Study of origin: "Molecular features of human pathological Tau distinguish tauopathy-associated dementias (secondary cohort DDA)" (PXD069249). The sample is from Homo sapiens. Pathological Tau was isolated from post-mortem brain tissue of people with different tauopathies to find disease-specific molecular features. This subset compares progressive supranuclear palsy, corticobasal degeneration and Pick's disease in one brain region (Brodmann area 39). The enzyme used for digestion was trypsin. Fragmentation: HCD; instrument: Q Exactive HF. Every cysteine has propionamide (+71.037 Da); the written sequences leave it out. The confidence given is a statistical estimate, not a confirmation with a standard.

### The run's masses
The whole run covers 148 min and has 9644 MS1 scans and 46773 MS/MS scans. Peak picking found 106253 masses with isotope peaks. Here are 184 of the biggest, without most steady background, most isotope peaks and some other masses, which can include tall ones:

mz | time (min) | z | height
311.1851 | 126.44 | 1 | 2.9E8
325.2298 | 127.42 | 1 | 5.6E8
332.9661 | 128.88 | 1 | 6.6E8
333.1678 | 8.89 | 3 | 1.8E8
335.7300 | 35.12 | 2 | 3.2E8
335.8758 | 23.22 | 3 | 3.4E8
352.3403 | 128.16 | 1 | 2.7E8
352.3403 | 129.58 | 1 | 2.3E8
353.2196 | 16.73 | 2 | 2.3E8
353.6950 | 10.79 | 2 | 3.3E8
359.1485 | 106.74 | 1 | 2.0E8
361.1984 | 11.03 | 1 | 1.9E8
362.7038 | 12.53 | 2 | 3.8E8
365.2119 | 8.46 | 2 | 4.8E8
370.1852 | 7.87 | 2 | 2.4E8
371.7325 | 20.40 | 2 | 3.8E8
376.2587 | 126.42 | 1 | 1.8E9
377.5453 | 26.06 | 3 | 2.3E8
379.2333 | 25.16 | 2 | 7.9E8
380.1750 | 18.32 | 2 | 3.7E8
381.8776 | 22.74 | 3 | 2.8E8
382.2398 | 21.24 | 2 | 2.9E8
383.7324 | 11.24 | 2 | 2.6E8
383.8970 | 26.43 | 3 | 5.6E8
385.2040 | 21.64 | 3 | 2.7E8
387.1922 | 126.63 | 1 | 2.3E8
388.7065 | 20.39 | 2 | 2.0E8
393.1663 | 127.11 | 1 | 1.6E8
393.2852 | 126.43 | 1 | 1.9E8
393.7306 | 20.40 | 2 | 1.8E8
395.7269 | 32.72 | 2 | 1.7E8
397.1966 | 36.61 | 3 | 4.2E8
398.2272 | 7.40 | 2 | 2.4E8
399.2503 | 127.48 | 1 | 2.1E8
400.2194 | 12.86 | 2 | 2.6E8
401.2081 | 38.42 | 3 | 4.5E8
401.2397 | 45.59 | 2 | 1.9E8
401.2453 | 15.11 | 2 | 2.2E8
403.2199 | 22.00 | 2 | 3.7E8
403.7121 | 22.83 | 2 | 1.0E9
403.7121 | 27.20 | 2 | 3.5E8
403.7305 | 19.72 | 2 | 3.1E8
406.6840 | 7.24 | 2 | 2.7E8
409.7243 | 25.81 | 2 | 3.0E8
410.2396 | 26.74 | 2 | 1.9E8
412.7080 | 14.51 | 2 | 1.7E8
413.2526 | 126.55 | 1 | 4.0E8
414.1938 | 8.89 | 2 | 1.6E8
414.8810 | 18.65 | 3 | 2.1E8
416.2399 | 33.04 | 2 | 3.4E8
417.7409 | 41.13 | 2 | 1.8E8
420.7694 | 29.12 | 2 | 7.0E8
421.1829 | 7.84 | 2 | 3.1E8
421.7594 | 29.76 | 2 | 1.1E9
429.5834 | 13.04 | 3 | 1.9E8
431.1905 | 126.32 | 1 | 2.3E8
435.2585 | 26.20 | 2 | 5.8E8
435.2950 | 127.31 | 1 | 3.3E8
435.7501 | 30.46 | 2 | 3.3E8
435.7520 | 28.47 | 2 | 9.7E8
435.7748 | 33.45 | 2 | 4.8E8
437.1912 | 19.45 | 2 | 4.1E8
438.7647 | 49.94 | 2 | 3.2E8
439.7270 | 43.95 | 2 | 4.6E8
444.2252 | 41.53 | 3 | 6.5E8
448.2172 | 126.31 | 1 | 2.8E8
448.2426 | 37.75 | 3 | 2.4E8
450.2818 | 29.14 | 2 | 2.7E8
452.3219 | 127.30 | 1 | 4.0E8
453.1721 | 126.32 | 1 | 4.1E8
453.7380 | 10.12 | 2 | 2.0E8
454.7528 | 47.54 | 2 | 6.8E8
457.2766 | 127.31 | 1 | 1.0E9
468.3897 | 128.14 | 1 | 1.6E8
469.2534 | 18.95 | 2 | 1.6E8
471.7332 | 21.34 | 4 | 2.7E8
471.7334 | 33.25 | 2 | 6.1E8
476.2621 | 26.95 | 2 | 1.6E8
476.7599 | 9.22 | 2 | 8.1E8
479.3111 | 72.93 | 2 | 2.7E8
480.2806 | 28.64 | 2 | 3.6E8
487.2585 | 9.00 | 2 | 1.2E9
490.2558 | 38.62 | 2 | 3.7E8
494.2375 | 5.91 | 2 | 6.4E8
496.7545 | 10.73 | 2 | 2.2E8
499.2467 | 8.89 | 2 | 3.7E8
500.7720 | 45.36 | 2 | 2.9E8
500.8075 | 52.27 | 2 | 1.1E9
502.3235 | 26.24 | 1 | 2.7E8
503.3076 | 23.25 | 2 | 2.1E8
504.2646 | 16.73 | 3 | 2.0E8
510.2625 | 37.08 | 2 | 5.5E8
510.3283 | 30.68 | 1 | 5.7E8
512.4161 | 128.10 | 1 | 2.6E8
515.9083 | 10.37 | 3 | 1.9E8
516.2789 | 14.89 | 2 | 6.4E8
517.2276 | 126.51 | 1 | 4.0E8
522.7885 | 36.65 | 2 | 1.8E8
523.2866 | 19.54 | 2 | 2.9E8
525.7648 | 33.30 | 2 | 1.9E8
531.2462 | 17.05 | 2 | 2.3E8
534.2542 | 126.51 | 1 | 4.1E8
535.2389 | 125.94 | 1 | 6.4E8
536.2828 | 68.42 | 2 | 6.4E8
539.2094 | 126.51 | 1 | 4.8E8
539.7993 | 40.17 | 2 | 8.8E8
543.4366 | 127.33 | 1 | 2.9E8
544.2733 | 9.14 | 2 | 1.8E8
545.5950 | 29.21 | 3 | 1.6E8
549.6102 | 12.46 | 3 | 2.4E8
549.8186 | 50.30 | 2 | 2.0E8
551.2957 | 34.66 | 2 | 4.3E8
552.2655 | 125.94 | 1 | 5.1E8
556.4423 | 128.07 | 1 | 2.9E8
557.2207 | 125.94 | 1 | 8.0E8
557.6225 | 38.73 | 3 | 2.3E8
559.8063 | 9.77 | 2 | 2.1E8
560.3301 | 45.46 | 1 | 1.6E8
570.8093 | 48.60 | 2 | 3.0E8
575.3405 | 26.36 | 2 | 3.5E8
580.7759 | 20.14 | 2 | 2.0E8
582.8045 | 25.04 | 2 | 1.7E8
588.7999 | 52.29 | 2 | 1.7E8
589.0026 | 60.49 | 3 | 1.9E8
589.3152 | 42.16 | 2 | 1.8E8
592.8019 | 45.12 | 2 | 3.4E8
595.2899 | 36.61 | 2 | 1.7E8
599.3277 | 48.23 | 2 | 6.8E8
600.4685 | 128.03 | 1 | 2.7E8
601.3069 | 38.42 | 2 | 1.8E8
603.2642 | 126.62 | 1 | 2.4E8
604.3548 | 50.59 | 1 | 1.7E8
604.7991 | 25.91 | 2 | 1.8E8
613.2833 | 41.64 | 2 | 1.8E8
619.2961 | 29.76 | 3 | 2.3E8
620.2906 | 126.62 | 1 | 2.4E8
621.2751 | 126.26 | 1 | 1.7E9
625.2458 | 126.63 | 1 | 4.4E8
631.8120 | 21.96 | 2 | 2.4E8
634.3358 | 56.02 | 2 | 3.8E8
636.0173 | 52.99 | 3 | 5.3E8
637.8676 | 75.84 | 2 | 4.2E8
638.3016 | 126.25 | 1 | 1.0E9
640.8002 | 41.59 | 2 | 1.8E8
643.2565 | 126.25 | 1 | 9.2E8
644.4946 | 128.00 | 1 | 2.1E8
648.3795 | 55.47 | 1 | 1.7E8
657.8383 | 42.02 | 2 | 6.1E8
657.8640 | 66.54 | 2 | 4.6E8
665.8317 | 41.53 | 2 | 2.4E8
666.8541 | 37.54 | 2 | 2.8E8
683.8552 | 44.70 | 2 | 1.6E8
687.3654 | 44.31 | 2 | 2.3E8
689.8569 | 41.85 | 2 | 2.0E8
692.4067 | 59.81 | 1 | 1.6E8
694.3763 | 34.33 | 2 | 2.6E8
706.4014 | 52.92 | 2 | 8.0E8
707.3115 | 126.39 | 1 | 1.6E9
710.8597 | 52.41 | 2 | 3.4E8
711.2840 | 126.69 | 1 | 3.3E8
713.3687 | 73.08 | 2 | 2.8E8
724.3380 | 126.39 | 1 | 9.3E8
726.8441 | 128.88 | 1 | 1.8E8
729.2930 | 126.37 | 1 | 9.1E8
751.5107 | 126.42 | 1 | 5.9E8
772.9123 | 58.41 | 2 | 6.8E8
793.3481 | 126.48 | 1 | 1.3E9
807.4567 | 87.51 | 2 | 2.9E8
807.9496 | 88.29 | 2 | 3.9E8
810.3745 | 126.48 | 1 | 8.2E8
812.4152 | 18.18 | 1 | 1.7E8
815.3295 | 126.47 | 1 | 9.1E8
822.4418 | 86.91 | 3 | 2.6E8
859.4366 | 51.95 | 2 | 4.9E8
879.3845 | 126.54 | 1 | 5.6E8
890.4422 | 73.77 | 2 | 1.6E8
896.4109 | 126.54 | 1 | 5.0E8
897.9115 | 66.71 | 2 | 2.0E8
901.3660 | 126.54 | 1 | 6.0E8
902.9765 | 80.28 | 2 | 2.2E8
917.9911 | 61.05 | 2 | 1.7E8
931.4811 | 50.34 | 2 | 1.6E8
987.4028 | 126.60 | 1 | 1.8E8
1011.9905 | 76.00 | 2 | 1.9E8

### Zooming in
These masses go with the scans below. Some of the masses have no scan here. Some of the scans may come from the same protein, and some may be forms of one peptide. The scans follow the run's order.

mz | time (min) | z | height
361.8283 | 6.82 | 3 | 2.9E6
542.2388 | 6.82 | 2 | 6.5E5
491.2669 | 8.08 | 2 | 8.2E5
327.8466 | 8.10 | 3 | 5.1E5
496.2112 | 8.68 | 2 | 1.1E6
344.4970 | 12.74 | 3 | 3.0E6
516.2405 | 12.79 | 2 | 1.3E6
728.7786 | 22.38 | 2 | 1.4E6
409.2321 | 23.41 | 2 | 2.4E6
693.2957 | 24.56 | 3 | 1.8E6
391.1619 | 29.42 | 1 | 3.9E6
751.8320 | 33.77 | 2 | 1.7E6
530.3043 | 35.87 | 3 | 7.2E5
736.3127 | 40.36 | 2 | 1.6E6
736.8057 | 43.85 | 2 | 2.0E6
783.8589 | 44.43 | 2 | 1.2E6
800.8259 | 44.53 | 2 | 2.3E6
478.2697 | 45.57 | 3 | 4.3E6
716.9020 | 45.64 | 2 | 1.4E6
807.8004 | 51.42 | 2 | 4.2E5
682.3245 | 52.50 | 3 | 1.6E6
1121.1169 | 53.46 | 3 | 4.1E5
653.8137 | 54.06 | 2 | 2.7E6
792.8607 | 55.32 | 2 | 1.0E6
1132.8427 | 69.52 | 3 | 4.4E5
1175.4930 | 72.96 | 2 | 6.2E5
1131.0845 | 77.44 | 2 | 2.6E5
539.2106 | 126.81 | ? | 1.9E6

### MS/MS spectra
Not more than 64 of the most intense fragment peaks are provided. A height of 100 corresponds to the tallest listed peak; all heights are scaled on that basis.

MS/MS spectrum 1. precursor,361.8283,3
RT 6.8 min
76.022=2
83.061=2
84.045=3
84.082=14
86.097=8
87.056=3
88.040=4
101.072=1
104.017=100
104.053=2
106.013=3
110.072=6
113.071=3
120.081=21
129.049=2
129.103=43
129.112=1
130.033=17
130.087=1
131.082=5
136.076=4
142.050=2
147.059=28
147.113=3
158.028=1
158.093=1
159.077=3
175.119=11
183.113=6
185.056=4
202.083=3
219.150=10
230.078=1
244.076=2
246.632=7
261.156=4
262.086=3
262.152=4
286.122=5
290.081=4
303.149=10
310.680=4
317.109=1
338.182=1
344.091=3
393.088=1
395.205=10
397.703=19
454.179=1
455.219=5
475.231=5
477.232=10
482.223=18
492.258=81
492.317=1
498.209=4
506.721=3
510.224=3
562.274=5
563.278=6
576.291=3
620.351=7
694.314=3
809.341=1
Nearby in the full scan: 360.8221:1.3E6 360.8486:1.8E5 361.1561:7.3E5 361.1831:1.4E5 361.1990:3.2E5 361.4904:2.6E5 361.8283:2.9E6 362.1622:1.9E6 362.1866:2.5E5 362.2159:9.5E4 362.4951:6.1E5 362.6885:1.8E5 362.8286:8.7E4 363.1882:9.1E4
Candidate sequences:
- CDCKPGYR: 0.99
Protein: Fibrillin-1 (FBN1, P35555)
Peak assignments: 175.119 (y1), 338.182 (y2), 395.205 (y3), 492.258 (y4), 246.632 (y4^2), 620.351 (y5), 310.680 (y5^2), 397.703 (y6^2), 455.219 (y7^2), 290.081 (b2), 158.093 (y1-NH3), 475.231 (y4-NH3), 147.059 (a1), 262.086 (a2), 84.082 (Imm-K-NH3), 88.040 (Imm-D), 129.112 (Imm-R), 136.076 (Imm-Y)

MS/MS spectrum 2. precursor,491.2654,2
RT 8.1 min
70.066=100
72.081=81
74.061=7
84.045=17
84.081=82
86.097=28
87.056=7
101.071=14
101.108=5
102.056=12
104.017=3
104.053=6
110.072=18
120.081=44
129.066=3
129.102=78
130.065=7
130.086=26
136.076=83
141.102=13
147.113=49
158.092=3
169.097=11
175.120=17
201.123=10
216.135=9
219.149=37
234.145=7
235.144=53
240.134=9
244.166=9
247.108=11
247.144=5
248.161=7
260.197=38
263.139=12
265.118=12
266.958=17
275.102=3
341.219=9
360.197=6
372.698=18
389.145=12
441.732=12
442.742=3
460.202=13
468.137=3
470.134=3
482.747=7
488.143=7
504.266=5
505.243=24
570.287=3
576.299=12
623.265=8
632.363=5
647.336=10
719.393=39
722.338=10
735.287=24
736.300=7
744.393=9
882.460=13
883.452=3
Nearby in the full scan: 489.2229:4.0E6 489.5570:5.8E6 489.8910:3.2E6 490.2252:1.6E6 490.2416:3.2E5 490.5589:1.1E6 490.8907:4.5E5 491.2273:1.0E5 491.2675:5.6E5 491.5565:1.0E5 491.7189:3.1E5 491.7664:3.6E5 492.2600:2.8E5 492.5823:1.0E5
Candidate sequences:
- VYSKEDLK: 0.99
Protein: Protein-arginine deiminase type-2 (PADI2, Q9Y2J8)
Peak assignments: 147.113 (y1), 260.197 (y2), 504.266 (y4), 632.363 (y5), 719.393 (y6), 360.197 (y6^2), 882.460 (y7), 441.732 (y7^2), 263.139 (b2), 722.338 (b6), 129.102 (y1-H2O), 130.086 (y1-NH3), 235.144 (a2), 482.747 (precursor-NH3^2), 460.202 (SKED internal), 72.081 (Imm-V), 84.045 (Imm-E-H2O), 84.081 (Imm-K-NH3), 86.097 (Imm-L/I), 101.108 (Imm-K), 102.056 (Imm-E), 136.076 (Imm-Y)

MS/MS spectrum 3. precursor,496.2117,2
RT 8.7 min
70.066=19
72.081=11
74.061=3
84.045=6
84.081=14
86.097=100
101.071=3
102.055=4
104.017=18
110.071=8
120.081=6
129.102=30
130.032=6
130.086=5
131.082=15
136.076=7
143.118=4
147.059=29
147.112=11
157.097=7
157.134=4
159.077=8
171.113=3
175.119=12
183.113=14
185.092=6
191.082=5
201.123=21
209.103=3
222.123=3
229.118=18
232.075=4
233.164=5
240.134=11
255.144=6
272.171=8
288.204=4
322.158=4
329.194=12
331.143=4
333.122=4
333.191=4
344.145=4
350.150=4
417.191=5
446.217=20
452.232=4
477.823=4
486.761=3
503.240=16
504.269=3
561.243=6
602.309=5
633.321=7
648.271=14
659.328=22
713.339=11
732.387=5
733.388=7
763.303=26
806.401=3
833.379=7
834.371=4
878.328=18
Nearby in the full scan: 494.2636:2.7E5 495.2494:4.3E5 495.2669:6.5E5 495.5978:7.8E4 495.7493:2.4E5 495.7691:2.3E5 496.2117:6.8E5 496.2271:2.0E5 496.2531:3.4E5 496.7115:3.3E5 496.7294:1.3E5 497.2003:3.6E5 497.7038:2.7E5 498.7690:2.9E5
Candidate sequences:
- LDDSDCPR: 0.99
Protein: Intercellular adhesion molecule 5 (ICAM5, Q9UMF0)
Peak assignments: 175.119 (y1), 272.171 (y2), 446.217 (y3), 561.243 (y4), 648.271 (y5), 763.303 (y6), 878.328 (y7), 229.118 (b2), 344.145 (b3), 255.144 (y2-NH3), 201.123 (a2), 70.066 (Imm-P), 86.097 (Imm-L/I)

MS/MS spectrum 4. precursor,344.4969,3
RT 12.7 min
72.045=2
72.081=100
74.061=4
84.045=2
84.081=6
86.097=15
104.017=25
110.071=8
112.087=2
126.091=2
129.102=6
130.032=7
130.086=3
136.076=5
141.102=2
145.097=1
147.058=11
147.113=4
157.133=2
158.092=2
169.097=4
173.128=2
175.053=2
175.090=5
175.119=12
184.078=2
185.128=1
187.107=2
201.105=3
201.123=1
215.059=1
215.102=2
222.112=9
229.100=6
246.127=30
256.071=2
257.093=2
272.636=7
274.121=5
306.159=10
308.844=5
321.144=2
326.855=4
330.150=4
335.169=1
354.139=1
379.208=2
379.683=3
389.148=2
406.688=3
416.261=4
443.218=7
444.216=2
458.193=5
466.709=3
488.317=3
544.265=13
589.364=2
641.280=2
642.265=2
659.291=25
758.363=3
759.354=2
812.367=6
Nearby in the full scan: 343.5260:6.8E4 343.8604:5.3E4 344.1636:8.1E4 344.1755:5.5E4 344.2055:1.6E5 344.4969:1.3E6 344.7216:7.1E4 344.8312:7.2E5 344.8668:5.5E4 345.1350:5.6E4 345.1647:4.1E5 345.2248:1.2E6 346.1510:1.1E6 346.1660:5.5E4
Candidate sequences:
- VCVDTHMR: 0.99
Protein: Fibrillin-1 (FBN1, P35555) (or a close relative)
Peak assignments: 175.119 (y1), 306.159 (y2), 443.218 (y3), 222.112 (y3^2), 544.265 (y4), 272.636 (y4^2), 659.291 (y5), 330.150 (y5^2), 758.363 (y6), 379.683 (y6^2), 466.709 (y7^2), 274.121 (b2), 158.092 (y1-NH3), 641.280 (y5-H2O), 642.265 (y5-NH3), 321.144 (y5-H2O^2), 458.193 (y7-NH3^2), 246.127 (a2), 187.107 (VD-CO internal), 215.102 (VD internal), 354.139 (DTH internal), 389.148 (CVD internal), 72.081 (Imm-V), 74.061 (Imm-T), 110.071 (Imm-H), 112.087 (Imm-R-NH3)

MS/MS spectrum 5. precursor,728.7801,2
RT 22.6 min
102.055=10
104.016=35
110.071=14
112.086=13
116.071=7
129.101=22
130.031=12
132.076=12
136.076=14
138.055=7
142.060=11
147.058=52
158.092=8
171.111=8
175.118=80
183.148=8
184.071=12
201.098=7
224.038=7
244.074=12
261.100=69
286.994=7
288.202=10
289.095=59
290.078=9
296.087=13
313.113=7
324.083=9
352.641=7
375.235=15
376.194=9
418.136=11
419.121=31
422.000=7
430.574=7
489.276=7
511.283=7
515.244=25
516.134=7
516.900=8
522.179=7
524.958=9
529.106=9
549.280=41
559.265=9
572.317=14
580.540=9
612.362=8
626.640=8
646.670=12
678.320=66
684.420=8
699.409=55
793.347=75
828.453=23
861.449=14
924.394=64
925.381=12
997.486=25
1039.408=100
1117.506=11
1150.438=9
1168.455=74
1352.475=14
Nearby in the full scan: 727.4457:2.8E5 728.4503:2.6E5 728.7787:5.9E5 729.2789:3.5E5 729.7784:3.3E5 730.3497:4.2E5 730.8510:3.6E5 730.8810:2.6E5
Candidate sequences:
- NCEDMDECSIR: 0.99
Protein: Fibrillin-1 (FBN1, P35555)
Peak assignments: 175.118 (y1), 288.202 (y2), 375.235 (y3), 549.280 (y4), 678.320 (y5), 793.347 (y6), 924.394 (y7), 1039.408 (y8), 1168.455 (y9), 289.095 (b2), 418.136 (b3), 158.092 (y1-NH3), 1150.438 (y9-H2O), 516.134 (b4-NH3), 261.100 (a2), 419.121 (CED internal), 102.055 (Imm-E), 112.086 (Imm-R-NH3)

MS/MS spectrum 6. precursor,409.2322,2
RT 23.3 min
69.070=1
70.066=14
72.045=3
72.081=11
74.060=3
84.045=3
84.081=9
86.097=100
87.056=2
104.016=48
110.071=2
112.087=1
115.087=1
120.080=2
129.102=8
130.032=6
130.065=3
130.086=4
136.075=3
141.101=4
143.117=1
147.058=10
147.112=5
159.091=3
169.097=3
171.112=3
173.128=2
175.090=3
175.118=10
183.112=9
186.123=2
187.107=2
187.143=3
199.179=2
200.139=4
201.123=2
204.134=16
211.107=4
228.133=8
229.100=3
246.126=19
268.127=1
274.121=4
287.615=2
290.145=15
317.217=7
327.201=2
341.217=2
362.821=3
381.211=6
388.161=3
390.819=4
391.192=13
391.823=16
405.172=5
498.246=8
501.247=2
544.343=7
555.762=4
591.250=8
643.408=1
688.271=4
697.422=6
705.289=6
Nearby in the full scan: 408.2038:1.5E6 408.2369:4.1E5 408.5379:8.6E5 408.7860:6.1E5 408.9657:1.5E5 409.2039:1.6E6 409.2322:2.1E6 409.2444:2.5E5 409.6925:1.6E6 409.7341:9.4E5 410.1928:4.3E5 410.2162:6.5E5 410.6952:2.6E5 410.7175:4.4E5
Candidate sequences:
- CVNLIGK: 0.99
Protein: Fibrillin-1 (FBN1, P35555)
Peak assignments: 147.112 (y1), 204.134 (y2), 317.217 (y3), 544.343 (y5), 643.408 (y6), 274.121 (b2), 388.161 (b3), 501.247 (b4), 129.102 (y1-H2O), 130.086 (y1-NH3), 186.123 (y2-H2O), 187.107 (y2-NH3), 147.058 (a1), 246.126 (a2), 143.117 (IG-CO internal), 171.112 (IG internal), 200.139 (NL-CO internal), 228.133 (NL internal), 327.201 (VNL internal), 341.217 (NLI internal), 72.081 (Imm-V), 84.081 (Imm-K-NH3), 86.097 (Imm-L/I), 87.056 (Imm-N)

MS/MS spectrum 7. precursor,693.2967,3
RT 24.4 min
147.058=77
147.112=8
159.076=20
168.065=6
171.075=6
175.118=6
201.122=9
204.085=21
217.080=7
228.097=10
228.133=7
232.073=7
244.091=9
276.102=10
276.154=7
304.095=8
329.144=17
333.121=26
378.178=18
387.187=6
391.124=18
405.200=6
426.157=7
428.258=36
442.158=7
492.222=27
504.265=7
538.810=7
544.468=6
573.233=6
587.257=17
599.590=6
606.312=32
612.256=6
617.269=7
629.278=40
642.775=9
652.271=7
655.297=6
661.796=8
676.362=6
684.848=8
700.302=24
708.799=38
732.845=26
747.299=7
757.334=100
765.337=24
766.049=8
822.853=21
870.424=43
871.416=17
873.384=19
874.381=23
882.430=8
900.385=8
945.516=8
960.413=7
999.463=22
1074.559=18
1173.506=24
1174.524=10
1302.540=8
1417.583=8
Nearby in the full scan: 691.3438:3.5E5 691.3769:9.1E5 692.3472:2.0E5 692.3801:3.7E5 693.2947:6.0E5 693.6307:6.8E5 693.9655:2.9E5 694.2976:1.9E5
Candidate sequences:
- TGCTDINECEIGAHNCGK: 0.99
Protein: Fibrillin-1 (FBN1, P35555)
Peak assignments: 147.112 (y1), 378.178 (y3), 492.222 (y4), 629.278 (y5), 757.334 (y7), 870.424 (y8), 999.463 (y9), 1173.506 (y10), 587.257 (y10^2), 1302.540 (y11), 708.799 (y12^2), 765.337 (y13^2), 822.853 (y14^2), 873.384 (y15^2), 960.413 (y16^2), 159.076 (b2), 333.121 (b3), 612.256 (y5-NH3), 642.775 (y11-H2O^2), 217.080 (TD internal), 228.133 (IN internal), 232.073 (GC internal), 244.091 (NE internal), 276.102 (CT internal), 304.095 (EC internal), 391.124 (CTD internal)

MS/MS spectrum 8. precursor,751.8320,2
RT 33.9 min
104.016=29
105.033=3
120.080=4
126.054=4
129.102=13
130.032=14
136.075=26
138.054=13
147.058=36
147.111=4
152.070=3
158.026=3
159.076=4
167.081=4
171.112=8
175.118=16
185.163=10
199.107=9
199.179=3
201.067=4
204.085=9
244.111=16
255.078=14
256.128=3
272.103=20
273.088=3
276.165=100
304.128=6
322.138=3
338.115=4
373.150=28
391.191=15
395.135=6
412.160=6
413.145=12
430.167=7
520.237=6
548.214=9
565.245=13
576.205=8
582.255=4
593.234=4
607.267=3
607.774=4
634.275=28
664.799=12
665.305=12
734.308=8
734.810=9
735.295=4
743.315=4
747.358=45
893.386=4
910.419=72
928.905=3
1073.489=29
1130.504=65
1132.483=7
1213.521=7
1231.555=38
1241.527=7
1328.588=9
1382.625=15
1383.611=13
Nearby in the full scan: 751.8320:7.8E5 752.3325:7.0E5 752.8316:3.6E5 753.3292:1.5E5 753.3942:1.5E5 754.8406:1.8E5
Candidate sequences:
- CPTGYYLNEDTR: 0.99
Protein: Fibrillin-1 (FBN1, P35555)
Peak assignments: 175.118 (y1), 276.165 (y2), 391.191 (y3), 520.237 (y4), 634.275 (y5), 747.358 (y6), 910.419 (y7), 1073.489 (y8), 1130.504 (y9), 1231.555 (y10), 1328.588 (y11), 664.799 (y11^2), 272.103 (b2), 373.150 (b3), 430.167 (b4), 593.234 (b5), 893.386 (y7-NH3), 607.267 (y10-H2O^2), 607.774 (y10-NH3^2), 412.160 (b4-H2O), 147.058 (a1), 244.111 (a2), 743.315 (precursor-NH3^2), 159.076 (TG internal), 171.112 (PT-CO internal), 199.107 (PT internal), 256.128 (PTG internal), 304.128 (TGY-H2O internal), 322.138 (TGY internal), 582.255 (PTGYY internal), 136.075 (Imm-Y), 665.305 (y11^2 isotope)

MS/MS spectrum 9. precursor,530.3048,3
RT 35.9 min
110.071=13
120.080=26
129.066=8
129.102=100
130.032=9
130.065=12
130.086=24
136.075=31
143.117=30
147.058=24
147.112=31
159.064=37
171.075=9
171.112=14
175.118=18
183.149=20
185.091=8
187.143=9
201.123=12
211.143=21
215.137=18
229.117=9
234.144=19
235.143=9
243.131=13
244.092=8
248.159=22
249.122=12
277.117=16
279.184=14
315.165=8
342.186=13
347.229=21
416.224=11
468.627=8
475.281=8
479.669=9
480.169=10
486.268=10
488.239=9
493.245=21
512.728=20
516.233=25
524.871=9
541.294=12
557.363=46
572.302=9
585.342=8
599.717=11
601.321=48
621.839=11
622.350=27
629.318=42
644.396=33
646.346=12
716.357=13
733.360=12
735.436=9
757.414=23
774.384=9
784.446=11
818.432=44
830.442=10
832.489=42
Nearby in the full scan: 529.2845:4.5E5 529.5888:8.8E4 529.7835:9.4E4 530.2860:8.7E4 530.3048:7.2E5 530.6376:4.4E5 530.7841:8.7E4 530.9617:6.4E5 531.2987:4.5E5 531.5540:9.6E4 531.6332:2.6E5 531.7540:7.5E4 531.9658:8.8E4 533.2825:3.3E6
Candidate sequences:
- RGQCIKPLFGAVTK: 0.99
Protein: Fibrillin-1 (FBN1, P35555)
Peak assignments: 147.112 (y1), 248.159 (y2), 347.229 (y3), 475.281 (y5), 622.350 (y6), 735.436 (y7), 832.489 (y8), 342.186 (b3), 516.233 (b4), 629.318 (b5), 315.165 (b5^2), 757.414 (b6), 621.839 (b11^2), 129.102 (y1-H2O), 130.086 (y1-NH3), 201.123 (y4-NH3^2), 488.239 (a4), 601.321 (a5), 486.268 (PLFGA internal), 120.080 (Imm-F)

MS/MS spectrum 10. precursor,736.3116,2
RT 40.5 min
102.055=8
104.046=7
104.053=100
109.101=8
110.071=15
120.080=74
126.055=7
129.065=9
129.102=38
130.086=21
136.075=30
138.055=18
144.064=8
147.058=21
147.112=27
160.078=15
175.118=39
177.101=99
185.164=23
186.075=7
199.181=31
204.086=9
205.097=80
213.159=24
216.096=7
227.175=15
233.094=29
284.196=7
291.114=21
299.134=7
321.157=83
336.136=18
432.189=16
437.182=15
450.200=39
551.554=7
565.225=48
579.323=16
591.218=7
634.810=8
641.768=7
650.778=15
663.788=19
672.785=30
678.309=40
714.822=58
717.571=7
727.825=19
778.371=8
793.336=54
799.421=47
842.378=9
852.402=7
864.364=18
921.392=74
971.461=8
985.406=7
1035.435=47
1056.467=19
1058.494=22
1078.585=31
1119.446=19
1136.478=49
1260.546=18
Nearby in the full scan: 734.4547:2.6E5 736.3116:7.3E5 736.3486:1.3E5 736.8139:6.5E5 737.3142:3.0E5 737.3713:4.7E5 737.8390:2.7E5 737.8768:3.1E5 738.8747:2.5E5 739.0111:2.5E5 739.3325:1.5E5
Candidate sequences:
- GFMTNGADIDECK: 0.99
Protein: Fibrillin-1 (FBN1, P35555)
Peak assignments: 147.112 (y1), 321.157 (y2), 450.200 (y3), 565.225 (y4), 678.309 (y5), 793.336 (y6), 864.364 (y7), 921.392 (y8), 1035.435 (y9), 1136.478 (y10), 205.097 (b2), 336.136 (b3), 437.182 (b4), 129.102 (y1-H2O), 130.086 (y1-NH3), 432.189 (y3-H2O), 1119.446 (y10-NH3), 591.218 (b6-NH3), 177.101 (a2), 129.065 (GA internal), 216.096 (TN internal), 233.094 (MT internal), 102.055 (Imm-E), 104.053 (Imm-M), 120.080 (Imm-F)

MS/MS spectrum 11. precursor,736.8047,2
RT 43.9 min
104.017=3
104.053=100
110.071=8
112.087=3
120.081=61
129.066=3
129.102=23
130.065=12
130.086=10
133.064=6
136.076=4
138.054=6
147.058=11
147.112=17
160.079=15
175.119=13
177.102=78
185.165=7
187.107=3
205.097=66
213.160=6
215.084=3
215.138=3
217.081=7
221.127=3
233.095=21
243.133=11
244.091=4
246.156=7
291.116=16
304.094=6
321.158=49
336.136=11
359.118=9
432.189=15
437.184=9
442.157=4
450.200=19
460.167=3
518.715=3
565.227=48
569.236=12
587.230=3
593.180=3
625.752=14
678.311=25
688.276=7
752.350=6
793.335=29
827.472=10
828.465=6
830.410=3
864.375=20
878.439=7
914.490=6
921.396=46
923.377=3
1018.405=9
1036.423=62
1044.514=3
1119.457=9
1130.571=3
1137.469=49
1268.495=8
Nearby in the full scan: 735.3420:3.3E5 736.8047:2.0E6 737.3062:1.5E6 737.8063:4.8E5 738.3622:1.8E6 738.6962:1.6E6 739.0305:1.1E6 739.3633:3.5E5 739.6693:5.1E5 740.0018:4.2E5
Against scan 10, this peptide measures about 0.99 Da heavier. Recurring here: scan 10's y1, y2, y3, y4, y5, y6, y7 and y8. Moved by the same mass: scan 10's y9 to 1036.423, y10 to 1137.469.
Candidate sequences:
- GFMTN(+0.98)GADIDECK: 0.99
Protein: Fibrillin-1 (FBN1, P35555)
Peak assignments: 147.112 (y1), 321.158 (y2), 450.200 (y3), 565.227 (y4), 678.311 (y5), 793.335 (y6), 864.375 (y7), 921.396 (y8), 1036.423 (y9), 518.715 (y9^2), 1137.469 (y10), 569.236 (y10^2), 205.097 (b2), 336.136 (b3), 437.184 (b4), 129.102 (y1-H2O), 130.086 (y1-NH3), 432.189 (y3-H2O), 1018.405 (y9-H2O), 1119.457 (y10-H2O), 625.752 (y11-H2O^2), 177.102 (a2), 129.066 (GA internal), 215.084 (MT-H2O internal), 217.081 (TN(+0.98) internal), 233.095 (MT internal), 244.091 (N(+0.98)GA internal), 304.094 (EC internal), 359.118 (N(+0.98)GAD internal), 104.053 (Imm-M), 120.081 (Imm-F)

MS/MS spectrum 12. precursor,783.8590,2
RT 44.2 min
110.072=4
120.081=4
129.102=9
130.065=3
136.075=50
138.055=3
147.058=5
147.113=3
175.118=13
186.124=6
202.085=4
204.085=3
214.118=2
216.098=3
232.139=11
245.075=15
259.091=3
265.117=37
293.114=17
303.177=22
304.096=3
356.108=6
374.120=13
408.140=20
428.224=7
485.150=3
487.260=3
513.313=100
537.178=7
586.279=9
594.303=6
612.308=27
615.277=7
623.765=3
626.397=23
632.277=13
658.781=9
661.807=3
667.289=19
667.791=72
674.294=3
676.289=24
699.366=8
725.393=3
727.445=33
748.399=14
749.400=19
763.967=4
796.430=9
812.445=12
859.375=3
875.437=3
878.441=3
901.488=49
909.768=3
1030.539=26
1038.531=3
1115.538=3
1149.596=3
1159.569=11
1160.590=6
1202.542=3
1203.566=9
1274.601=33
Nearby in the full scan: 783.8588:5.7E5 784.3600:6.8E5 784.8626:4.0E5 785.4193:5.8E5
Candidate sequences:
- YEDEECTLPIAGR: 0.99
Protein: Fibrillin-1 (FBN1, P35555)
Peak assignments: 175.118 (y1), 232.139 (y2), 303.177 (y3), 513.313 (y5), 626.397 (y6), 727.445 (y7), 901.488 (y8), 1030.539 (y9), 1159.569 (y10), 1274.601 (y11), 293.114 (b2), 408.140 (b3), 537.178 (b4), 265.117 (a2), 245.075 (ED internal), 259.091 (EE internal), 304.096 (EC internal), 356.108 (EDE-H2O internal), 374.120 (EDE internal), 136.075 (Imm-Y)

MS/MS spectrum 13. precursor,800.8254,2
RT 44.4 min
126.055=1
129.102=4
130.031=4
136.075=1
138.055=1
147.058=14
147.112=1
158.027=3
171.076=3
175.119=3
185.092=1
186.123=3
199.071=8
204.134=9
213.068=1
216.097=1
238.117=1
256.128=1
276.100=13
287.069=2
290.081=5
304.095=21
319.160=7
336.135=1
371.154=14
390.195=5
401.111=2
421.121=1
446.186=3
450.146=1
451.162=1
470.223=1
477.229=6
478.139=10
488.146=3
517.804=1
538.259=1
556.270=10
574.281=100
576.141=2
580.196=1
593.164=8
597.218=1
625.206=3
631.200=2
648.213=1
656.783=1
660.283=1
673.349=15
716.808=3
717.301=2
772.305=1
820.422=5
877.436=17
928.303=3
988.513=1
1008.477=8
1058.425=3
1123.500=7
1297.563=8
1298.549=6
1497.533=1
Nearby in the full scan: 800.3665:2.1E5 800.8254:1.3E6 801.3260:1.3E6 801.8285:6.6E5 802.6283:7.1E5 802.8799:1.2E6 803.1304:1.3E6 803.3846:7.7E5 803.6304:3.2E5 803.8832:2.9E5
Candidate sequences:
- CECDMGFVPSADGK: 0.99
Protein: Fibrillin-1 (FBN1, P35555)
Peak assignments: 147.112 (y1), 204.134 (y2), 319.160 (y3), 390.195 (y4), 477.229 (y5), 574.281 (y6), 673.349 (y7), 820.422 (y8), 877.436 (y9), 1008.477 (y10), 1123.500 (y11), 1297.563 (y12), 304.095 (b2), 478.139 (b3), 593.164 (b4), 928.303 (b7), 129.102 (y1-H2O), 186.123 (y2-H2O), 556.270 (y6-H2O), 147.058 (a1), 276.100 (a2), 450.146 (a3), 185.092 (PS internal), 238.117 (PSA-H2O internal), 256.128 (PSA internal), 290.081 (CD internal), 336.135 (MGF internal), 371.154 (PSAD internal), 421.121 (CDM internal), 451.162 (DMGF internal)

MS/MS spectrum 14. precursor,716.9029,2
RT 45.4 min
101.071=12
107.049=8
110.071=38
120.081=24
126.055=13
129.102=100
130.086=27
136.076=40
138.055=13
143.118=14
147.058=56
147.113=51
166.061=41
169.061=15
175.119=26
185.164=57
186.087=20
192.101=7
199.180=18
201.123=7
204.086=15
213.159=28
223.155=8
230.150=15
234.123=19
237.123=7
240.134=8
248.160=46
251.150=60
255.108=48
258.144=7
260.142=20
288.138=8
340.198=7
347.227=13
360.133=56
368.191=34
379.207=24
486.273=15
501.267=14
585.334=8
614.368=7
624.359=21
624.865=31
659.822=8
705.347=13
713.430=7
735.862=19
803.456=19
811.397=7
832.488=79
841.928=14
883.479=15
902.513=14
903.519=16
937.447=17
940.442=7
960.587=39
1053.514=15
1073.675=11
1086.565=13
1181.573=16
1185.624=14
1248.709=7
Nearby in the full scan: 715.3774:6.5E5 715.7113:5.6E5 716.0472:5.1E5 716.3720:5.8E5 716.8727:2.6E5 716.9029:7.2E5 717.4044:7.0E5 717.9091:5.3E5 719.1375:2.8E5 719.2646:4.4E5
Relative to scan 9, this peptide measures about 156.10 Da lighter. Recurring here: that scan's y1, y2, y3 and y8. Shifted by that mass: scan 9's b3 to 186.087 (b2 here), b4 to 360.133 (b3 here).
Candidate sequences:
- GQCIKPLFGAVTK: 0.99
Protein: Fibrillin-1 (FBN1, P35555)
Peak assignments: 147.113 (y1), 248.160 (y2), 347.227 (y3), 832.488 (y8), 960.587 (y9), 1073.675 (y10), 624.359 (y11^2), 186.087 (b2), 360.133 (b3), 1086.565 (b10), 129.102 (y1-H2O), 130.086 (y1-NH3), 230.150 (y2-H2O), 169.061 (b2-NH3), 486.273 (PLFGA internal), 585.334 (PLFGAV internal), 101.071 (Imm-Q), 120.081 (Imm-F), 624.865 (y11^2 isotope)

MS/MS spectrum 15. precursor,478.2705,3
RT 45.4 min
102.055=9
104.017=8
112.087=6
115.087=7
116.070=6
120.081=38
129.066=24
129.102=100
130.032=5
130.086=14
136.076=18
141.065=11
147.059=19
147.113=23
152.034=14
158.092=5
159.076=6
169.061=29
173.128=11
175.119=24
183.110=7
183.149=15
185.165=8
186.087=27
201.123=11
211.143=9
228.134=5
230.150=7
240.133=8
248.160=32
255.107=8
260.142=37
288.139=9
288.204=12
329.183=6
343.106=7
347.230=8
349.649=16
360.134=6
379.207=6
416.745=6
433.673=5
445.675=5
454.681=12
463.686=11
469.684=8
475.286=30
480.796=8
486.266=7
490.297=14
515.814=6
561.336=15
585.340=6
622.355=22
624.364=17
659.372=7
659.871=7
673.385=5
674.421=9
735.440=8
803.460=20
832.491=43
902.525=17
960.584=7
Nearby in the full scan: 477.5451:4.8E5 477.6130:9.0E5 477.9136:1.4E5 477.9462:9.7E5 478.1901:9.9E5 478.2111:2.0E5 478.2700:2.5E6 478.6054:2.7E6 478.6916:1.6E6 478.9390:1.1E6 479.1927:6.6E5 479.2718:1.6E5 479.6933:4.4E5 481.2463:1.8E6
The same neutral mass as scan 14, at another charge and at about the same time. The peaks in common include scan 14's b2, b3, y1, y2, y3, y8, y9 and y11^2.
Candidate sequences:
- GQCIKPLFGAVTK: 0.99
Protein: Fibrillin-1 (FBN1, P35555)
Peak assignments: 147.113 (y1), 248.160 (y2), 347.230 (y3), 475.286 (y5), 622.355 (y6), 735.440 (y7), 832.491 (y8), 416.745 (y8^2), 960.584 (y9), 480.796 (y9^2), 624.364 (y11^2), 186.087 (b2), 360.134 (b3), 129.102 (y1-H2O), 130.086 (y1-NH3), 230.150 (y2-H2O), 116.070 (y2-NH3^2), 201.123 (y4-NH3^2), 169.061 (b2-NH3), 343.106 (b3-NH3), 158.092 (a2), 228.134 (GAV internal), 329.183 (GAVT internal), 585.340 (PLFGAV internal), 120.081 (Imm-F)

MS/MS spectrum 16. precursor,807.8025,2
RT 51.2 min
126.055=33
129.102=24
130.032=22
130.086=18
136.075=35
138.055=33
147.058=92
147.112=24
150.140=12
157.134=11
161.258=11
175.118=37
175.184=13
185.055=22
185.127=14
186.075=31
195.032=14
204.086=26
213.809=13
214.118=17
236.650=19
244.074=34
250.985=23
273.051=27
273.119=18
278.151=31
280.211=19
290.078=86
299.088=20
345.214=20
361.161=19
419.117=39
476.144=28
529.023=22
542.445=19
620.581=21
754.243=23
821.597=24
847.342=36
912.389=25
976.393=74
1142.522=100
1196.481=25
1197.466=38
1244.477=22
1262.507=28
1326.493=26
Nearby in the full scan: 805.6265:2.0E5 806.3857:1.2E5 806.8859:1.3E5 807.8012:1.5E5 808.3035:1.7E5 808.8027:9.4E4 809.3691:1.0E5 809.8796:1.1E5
Candidate sequences:
- CDEGYESGFM(+15.99)MMK: 0.60
- CDEGYESGFMM(+15.99)MK: 0.35
Protein: Fibrillin-1 (FBN1, P35555)
Peak assignments, taking the likeliest candidate: 147.112 (y1), 278.151 (y2), 847.342 (y7), 976.393 (y8), 1196.481 (y10), 290.078 (b2), 419.117 (b3), 476.144 (b4), 129.102 (y1-H2O), 130.086 (y1-NH3), 912.389 (y8-CH4SO), 147.058 (a1), 136.075 (Imm-Y)

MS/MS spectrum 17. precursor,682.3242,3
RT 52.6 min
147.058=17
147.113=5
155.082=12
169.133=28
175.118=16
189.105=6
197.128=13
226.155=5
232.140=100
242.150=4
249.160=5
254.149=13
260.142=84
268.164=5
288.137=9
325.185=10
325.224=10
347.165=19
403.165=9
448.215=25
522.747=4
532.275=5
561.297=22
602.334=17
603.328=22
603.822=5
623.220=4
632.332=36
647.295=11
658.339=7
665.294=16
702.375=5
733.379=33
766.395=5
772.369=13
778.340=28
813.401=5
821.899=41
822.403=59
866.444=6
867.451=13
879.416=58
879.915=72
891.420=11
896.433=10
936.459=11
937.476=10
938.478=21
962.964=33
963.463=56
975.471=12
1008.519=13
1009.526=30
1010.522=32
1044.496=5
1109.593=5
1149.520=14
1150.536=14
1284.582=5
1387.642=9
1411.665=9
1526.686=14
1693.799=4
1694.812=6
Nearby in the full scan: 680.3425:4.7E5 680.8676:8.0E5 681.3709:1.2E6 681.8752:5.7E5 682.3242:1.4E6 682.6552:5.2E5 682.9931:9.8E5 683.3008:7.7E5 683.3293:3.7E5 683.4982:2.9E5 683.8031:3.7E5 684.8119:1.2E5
Candidate sequences:
- CIDVRPGYCYTALTN(+0.98)GR: 0.99
Protein: Fibrillin-1 (FBN1, P35555)
Peak assignments: 175.118 (y1), 232.140 (y2), 347.165 (y3), 448.215 (y4), 561.297 (y5), 632.332 (y6), 733.379 (y7), 1387.642 (y12), 772.369 (y13^2), 821.899 (y14^2), 879.416 (y15^2), 288.137 (b2), 403.165 (b3), 658.339 (b5), 975.471 (b8), 1149.520 (b9), 1526.686 (y13-NH3), 147.058 (a1), 260.142 (a2), 155.082 (PG internal), 822.403 (y14^2 isotope), 879.915 (y15^2 isotope)

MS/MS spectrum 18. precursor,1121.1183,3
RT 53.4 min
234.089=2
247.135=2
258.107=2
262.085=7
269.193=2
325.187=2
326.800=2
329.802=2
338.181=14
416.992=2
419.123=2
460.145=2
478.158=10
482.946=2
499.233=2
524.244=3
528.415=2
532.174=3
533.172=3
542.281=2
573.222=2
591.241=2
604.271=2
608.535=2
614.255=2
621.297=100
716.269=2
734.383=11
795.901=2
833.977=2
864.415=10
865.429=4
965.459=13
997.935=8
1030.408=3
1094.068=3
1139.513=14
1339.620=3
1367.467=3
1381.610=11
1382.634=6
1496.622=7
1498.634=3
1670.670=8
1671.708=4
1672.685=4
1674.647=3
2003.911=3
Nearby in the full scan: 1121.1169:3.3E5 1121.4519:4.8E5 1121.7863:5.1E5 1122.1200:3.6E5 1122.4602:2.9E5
Candidate sequences: unidentified

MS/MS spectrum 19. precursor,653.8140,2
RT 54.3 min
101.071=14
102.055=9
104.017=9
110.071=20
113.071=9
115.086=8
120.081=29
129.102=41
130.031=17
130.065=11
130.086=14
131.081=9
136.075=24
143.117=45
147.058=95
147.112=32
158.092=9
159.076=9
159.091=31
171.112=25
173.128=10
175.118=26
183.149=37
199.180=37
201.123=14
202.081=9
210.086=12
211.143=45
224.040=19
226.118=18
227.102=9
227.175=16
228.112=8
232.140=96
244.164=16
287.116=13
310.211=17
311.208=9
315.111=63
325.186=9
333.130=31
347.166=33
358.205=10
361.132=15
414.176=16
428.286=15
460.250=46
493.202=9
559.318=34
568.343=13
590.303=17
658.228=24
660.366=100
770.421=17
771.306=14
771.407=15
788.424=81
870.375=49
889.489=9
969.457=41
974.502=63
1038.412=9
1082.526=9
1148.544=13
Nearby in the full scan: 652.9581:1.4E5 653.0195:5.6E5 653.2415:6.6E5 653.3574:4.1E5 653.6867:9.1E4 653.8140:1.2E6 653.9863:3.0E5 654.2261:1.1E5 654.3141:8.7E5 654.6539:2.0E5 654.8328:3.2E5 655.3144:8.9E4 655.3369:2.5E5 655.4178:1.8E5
Candidate sequences:
- GTCWQTVIDGR: 0.99
Protein: Fibrillin-1 (FBN1, P35555)
Peak assignments: 175.118 (y1), 232.140 (y2), 347.166 (y3), 460.250 (y4), 559.318 (y5), 660.366 (y6), 788.424 (y7), 974.502 (y8), 1148.544 (y9), 159.076 (b2), 158.092 (y1-NH3), 315.111 (b3-H2O), 131.081 (a2), 101.071 (Imm-Q), 159.091 (Imm-W)

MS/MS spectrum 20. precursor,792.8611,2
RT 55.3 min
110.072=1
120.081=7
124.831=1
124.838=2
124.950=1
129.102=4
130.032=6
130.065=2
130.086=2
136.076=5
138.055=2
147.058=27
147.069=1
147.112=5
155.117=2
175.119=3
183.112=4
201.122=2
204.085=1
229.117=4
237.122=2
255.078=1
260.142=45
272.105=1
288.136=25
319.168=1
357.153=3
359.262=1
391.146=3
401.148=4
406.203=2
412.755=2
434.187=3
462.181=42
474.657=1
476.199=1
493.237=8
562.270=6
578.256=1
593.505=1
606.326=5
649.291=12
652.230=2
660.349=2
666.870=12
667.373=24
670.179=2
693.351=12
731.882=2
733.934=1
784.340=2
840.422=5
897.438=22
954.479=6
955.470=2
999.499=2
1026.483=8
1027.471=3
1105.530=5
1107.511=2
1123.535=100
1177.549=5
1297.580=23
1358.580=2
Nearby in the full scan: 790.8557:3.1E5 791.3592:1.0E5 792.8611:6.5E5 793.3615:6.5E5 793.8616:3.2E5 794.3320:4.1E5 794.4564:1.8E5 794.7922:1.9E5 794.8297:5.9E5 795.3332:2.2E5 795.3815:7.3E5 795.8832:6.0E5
Candidate sequences:
- CLCPEGFSLSSSGR: 0.99
Protein: Fibrillin-1 (FBN1, P35555)
Peak assignments: 175.119 (y1), 319.168 (y3), 406.203 (y4), 493.237 (y5), 606.326 (y6), 693.351 (y7), 840.422 (y8), 897.438 (y9), 1026.483 (y10), 1123.535 (y11), 562.270 (y11^2), 1297.580 (y12), 649.291 (y12^2), 288.136 (b2), 462.181 (b3), 1105.530 (y11-H2O), 147.058 (a1), 260.142 (a2), 434.187 (a3), 784.340 (precursor-NH3^2), 183.112 (SL-H2O internal), 201.122 (SL internal), 272.105 (CP internal), 401.148 (CPE internal), 120.081 (Imm-F)

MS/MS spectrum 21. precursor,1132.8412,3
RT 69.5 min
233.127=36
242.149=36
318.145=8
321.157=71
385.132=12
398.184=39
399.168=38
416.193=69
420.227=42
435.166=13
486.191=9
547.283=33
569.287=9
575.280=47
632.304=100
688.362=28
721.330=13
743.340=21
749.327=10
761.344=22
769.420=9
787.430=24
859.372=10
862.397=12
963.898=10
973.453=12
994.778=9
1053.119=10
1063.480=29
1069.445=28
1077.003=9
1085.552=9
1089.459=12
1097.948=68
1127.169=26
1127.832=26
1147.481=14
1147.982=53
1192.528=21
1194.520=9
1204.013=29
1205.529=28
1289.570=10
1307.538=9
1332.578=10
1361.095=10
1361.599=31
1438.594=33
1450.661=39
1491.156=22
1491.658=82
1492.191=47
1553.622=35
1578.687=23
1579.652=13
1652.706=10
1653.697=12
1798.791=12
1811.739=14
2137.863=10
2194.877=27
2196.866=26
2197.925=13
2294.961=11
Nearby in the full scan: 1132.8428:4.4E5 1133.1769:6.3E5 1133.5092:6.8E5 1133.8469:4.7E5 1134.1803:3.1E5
Candidate sequences:
- QICPYGSGIIVGPDDSAVDMDECKEPDVCK: 0.99
Protein: Fibrillin-1 (FBN1, P35555)
Peak assignments: 321.157 (y2), 420.227 (y3), 632.304 (y5), 761.344 (y6), 1063.480 (y8), 1192.528 (y9), 1307.538 (y10), 1438.594 (y11), 1553.622 (y12), 1652.706 (y13), 2137.863 (y18), 1069.445 (y18^2), 2194.877 (y19), 1097.948 (y19^2), 1147.481 (y20^2), 1204.013 (y21^2), 1332.578 (y24^2), 1361.095 (y25^2), 1491.156 (y27^2), 242.149 (b2), 416.193 (b3), 743.340 (y6-H2O), 398.184 (b3-H2O), 399.168 (b3-NH3), 859.372 (b8-H2O), 973.453 (b9-NH3), 1085.552 (b10-H2O), 1127.169 (precursor-NH3^3), 318.145 (PYG internal), 385.132 (GPDD internal), 435.166 (CPY internal), 575.280 (PYGSGI internal), 1361.599 (y25^2 isotope), 1653.697 (y13 isotope)
Probable co-eluting peptide: IPSAVGYQPTLATDMGTMQER, charge 2, m/z 1133.55; its peaks: 688.362 (b7), 721.330 (y6), 1450.661 (y13), 1798.791 (y16)

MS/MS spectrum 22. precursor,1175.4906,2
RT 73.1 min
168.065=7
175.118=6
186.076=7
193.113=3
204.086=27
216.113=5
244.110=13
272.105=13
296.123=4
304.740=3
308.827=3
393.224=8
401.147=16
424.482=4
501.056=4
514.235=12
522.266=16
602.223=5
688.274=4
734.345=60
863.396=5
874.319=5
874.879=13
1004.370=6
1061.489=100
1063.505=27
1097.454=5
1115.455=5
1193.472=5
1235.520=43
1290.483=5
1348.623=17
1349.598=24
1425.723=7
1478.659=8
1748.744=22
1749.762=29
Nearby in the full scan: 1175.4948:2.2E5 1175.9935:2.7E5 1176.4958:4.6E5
Candidate sequences:
- GEGWGDPCELCPTEPDEAFR: 0.90
Protein: Fibrillin-1 (FBN1, P35555)
Peak assignments: 175.118 (y1), 393.224 (y3), 522.266 (y4), 734.345 (y6), 863.396 (y7), 1061.489 (y9), 1235.520 (y10), 1348.623 (y11), 1748.744 (y14), 874.879 (y14^2), 602.223 (b6), 1115.455 (b10), 1097.454 (b10-H2O), 216.113 (GW-CO internal), 244.110 (GW internal), 272.105 (PC internal), 401.147 (PCE internal), 514.235 (PCEL internal), 688.274 (PCELC internal)

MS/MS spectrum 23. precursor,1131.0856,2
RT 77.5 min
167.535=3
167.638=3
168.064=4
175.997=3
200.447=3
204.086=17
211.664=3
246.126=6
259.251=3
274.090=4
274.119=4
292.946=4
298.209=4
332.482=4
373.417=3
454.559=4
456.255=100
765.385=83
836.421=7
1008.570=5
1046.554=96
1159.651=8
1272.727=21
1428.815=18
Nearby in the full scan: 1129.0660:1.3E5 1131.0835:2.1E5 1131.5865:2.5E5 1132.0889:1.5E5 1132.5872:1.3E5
Candidate sequences:
- CVGSGGATEGVLLPLAPPDPSPR: 0.90
Protein: Intercellular adhesion molecule 5 (ICAM5, Q9UMF0)
Peak assignments: 456.255 (y4), 765.385 (y7), 836.421 (y8), 1046.554 (y10), 1159.651 (y11), 1272.727 (y12), 1428.815 (y14), 274.119 (b2), 246.126 (a2)

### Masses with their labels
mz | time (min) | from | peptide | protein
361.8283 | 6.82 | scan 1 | CDCKPGYR | FBN1
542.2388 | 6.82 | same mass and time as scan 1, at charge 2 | CDCKPGYR | FBN1
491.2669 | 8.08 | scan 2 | VYSKEDLK | PADI2
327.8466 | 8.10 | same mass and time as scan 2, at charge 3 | VYSKEDLK | PADI2
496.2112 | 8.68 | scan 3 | LDDSDCPR | ICAM5
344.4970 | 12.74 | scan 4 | VCVDTHMR | FBN1 (or a close relative)
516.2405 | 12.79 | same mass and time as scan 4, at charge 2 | VCVDTHMR | FBN1 (or a close relative)
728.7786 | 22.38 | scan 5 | NCEDMDECSIR | FBN1
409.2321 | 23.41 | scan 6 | CVNLIGK | FBN1
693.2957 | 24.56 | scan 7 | TGCTDINECEIGAHNCGK | FBN1
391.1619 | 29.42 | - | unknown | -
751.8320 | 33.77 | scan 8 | CPTGYYLNEDTR | FBN1
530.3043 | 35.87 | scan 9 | RGQCIKPLFGAVTK | FBN1
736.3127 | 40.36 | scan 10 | GFMTNGADIDECK | FBN1
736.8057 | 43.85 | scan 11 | GFMTN(+0.98)GADIDECK | FBN1
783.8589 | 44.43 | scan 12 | YEDEECTLPIAGR | FBN1
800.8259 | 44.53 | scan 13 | CECDMGFVPSADGK | FBN1
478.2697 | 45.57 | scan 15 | GQCIKPLFGAVTK | FBN1
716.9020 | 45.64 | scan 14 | GQCIKPLFGAVTK | FBN1
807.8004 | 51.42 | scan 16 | CDEGYESGFM(+15.99)MMK (site uncertain) | FBN1
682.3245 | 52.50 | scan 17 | CIDVRPGYCYTALTN(+0.98)GR | FBN1
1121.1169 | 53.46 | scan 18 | unknown | -
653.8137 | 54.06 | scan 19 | GTCWQTVIDGR | FBN1
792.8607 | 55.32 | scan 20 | CLCPEGFSLSSSGR | FBN1
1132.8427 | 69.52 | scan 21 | QICPYGSGIIVGPDDSAVDMDECKEPDVCK | FBN1
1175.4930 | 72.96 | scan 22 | GEGWGDPCELCPTEPDEAFR | FBN1
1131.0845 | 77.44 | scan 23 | CVGSGGATEGVLLPLAPPDPSPR | ICAM5
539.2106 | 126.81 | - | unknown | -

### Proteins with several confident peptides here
- Scans 1, 4, 5, 6, 7, 8, 9, 10, 11, 12, 13, 14, 15, 16, 17, 19, 20, 21 and 22: 17 peptides of Fibrillin-1 (FBN1, P35555). These scans cover residues 328-344, 569-579, 651-658, 667-680, 851-861, 962-974, 1097-1109, 1171-1177, 1318-1335, 1429-1442, 1633-1644, 1833-1840, 2038-2051, 2089-2138 and 2395-2407 of its 2871 residues. 1 of the peptides could also come from a close relative.
- Scans 3 and 23: 2 peptides of Intercellular adhesion molecule 5 (ICAM5, Q9UMF0). These scans cover residues 410-417 and 608-630 of its 924 residues.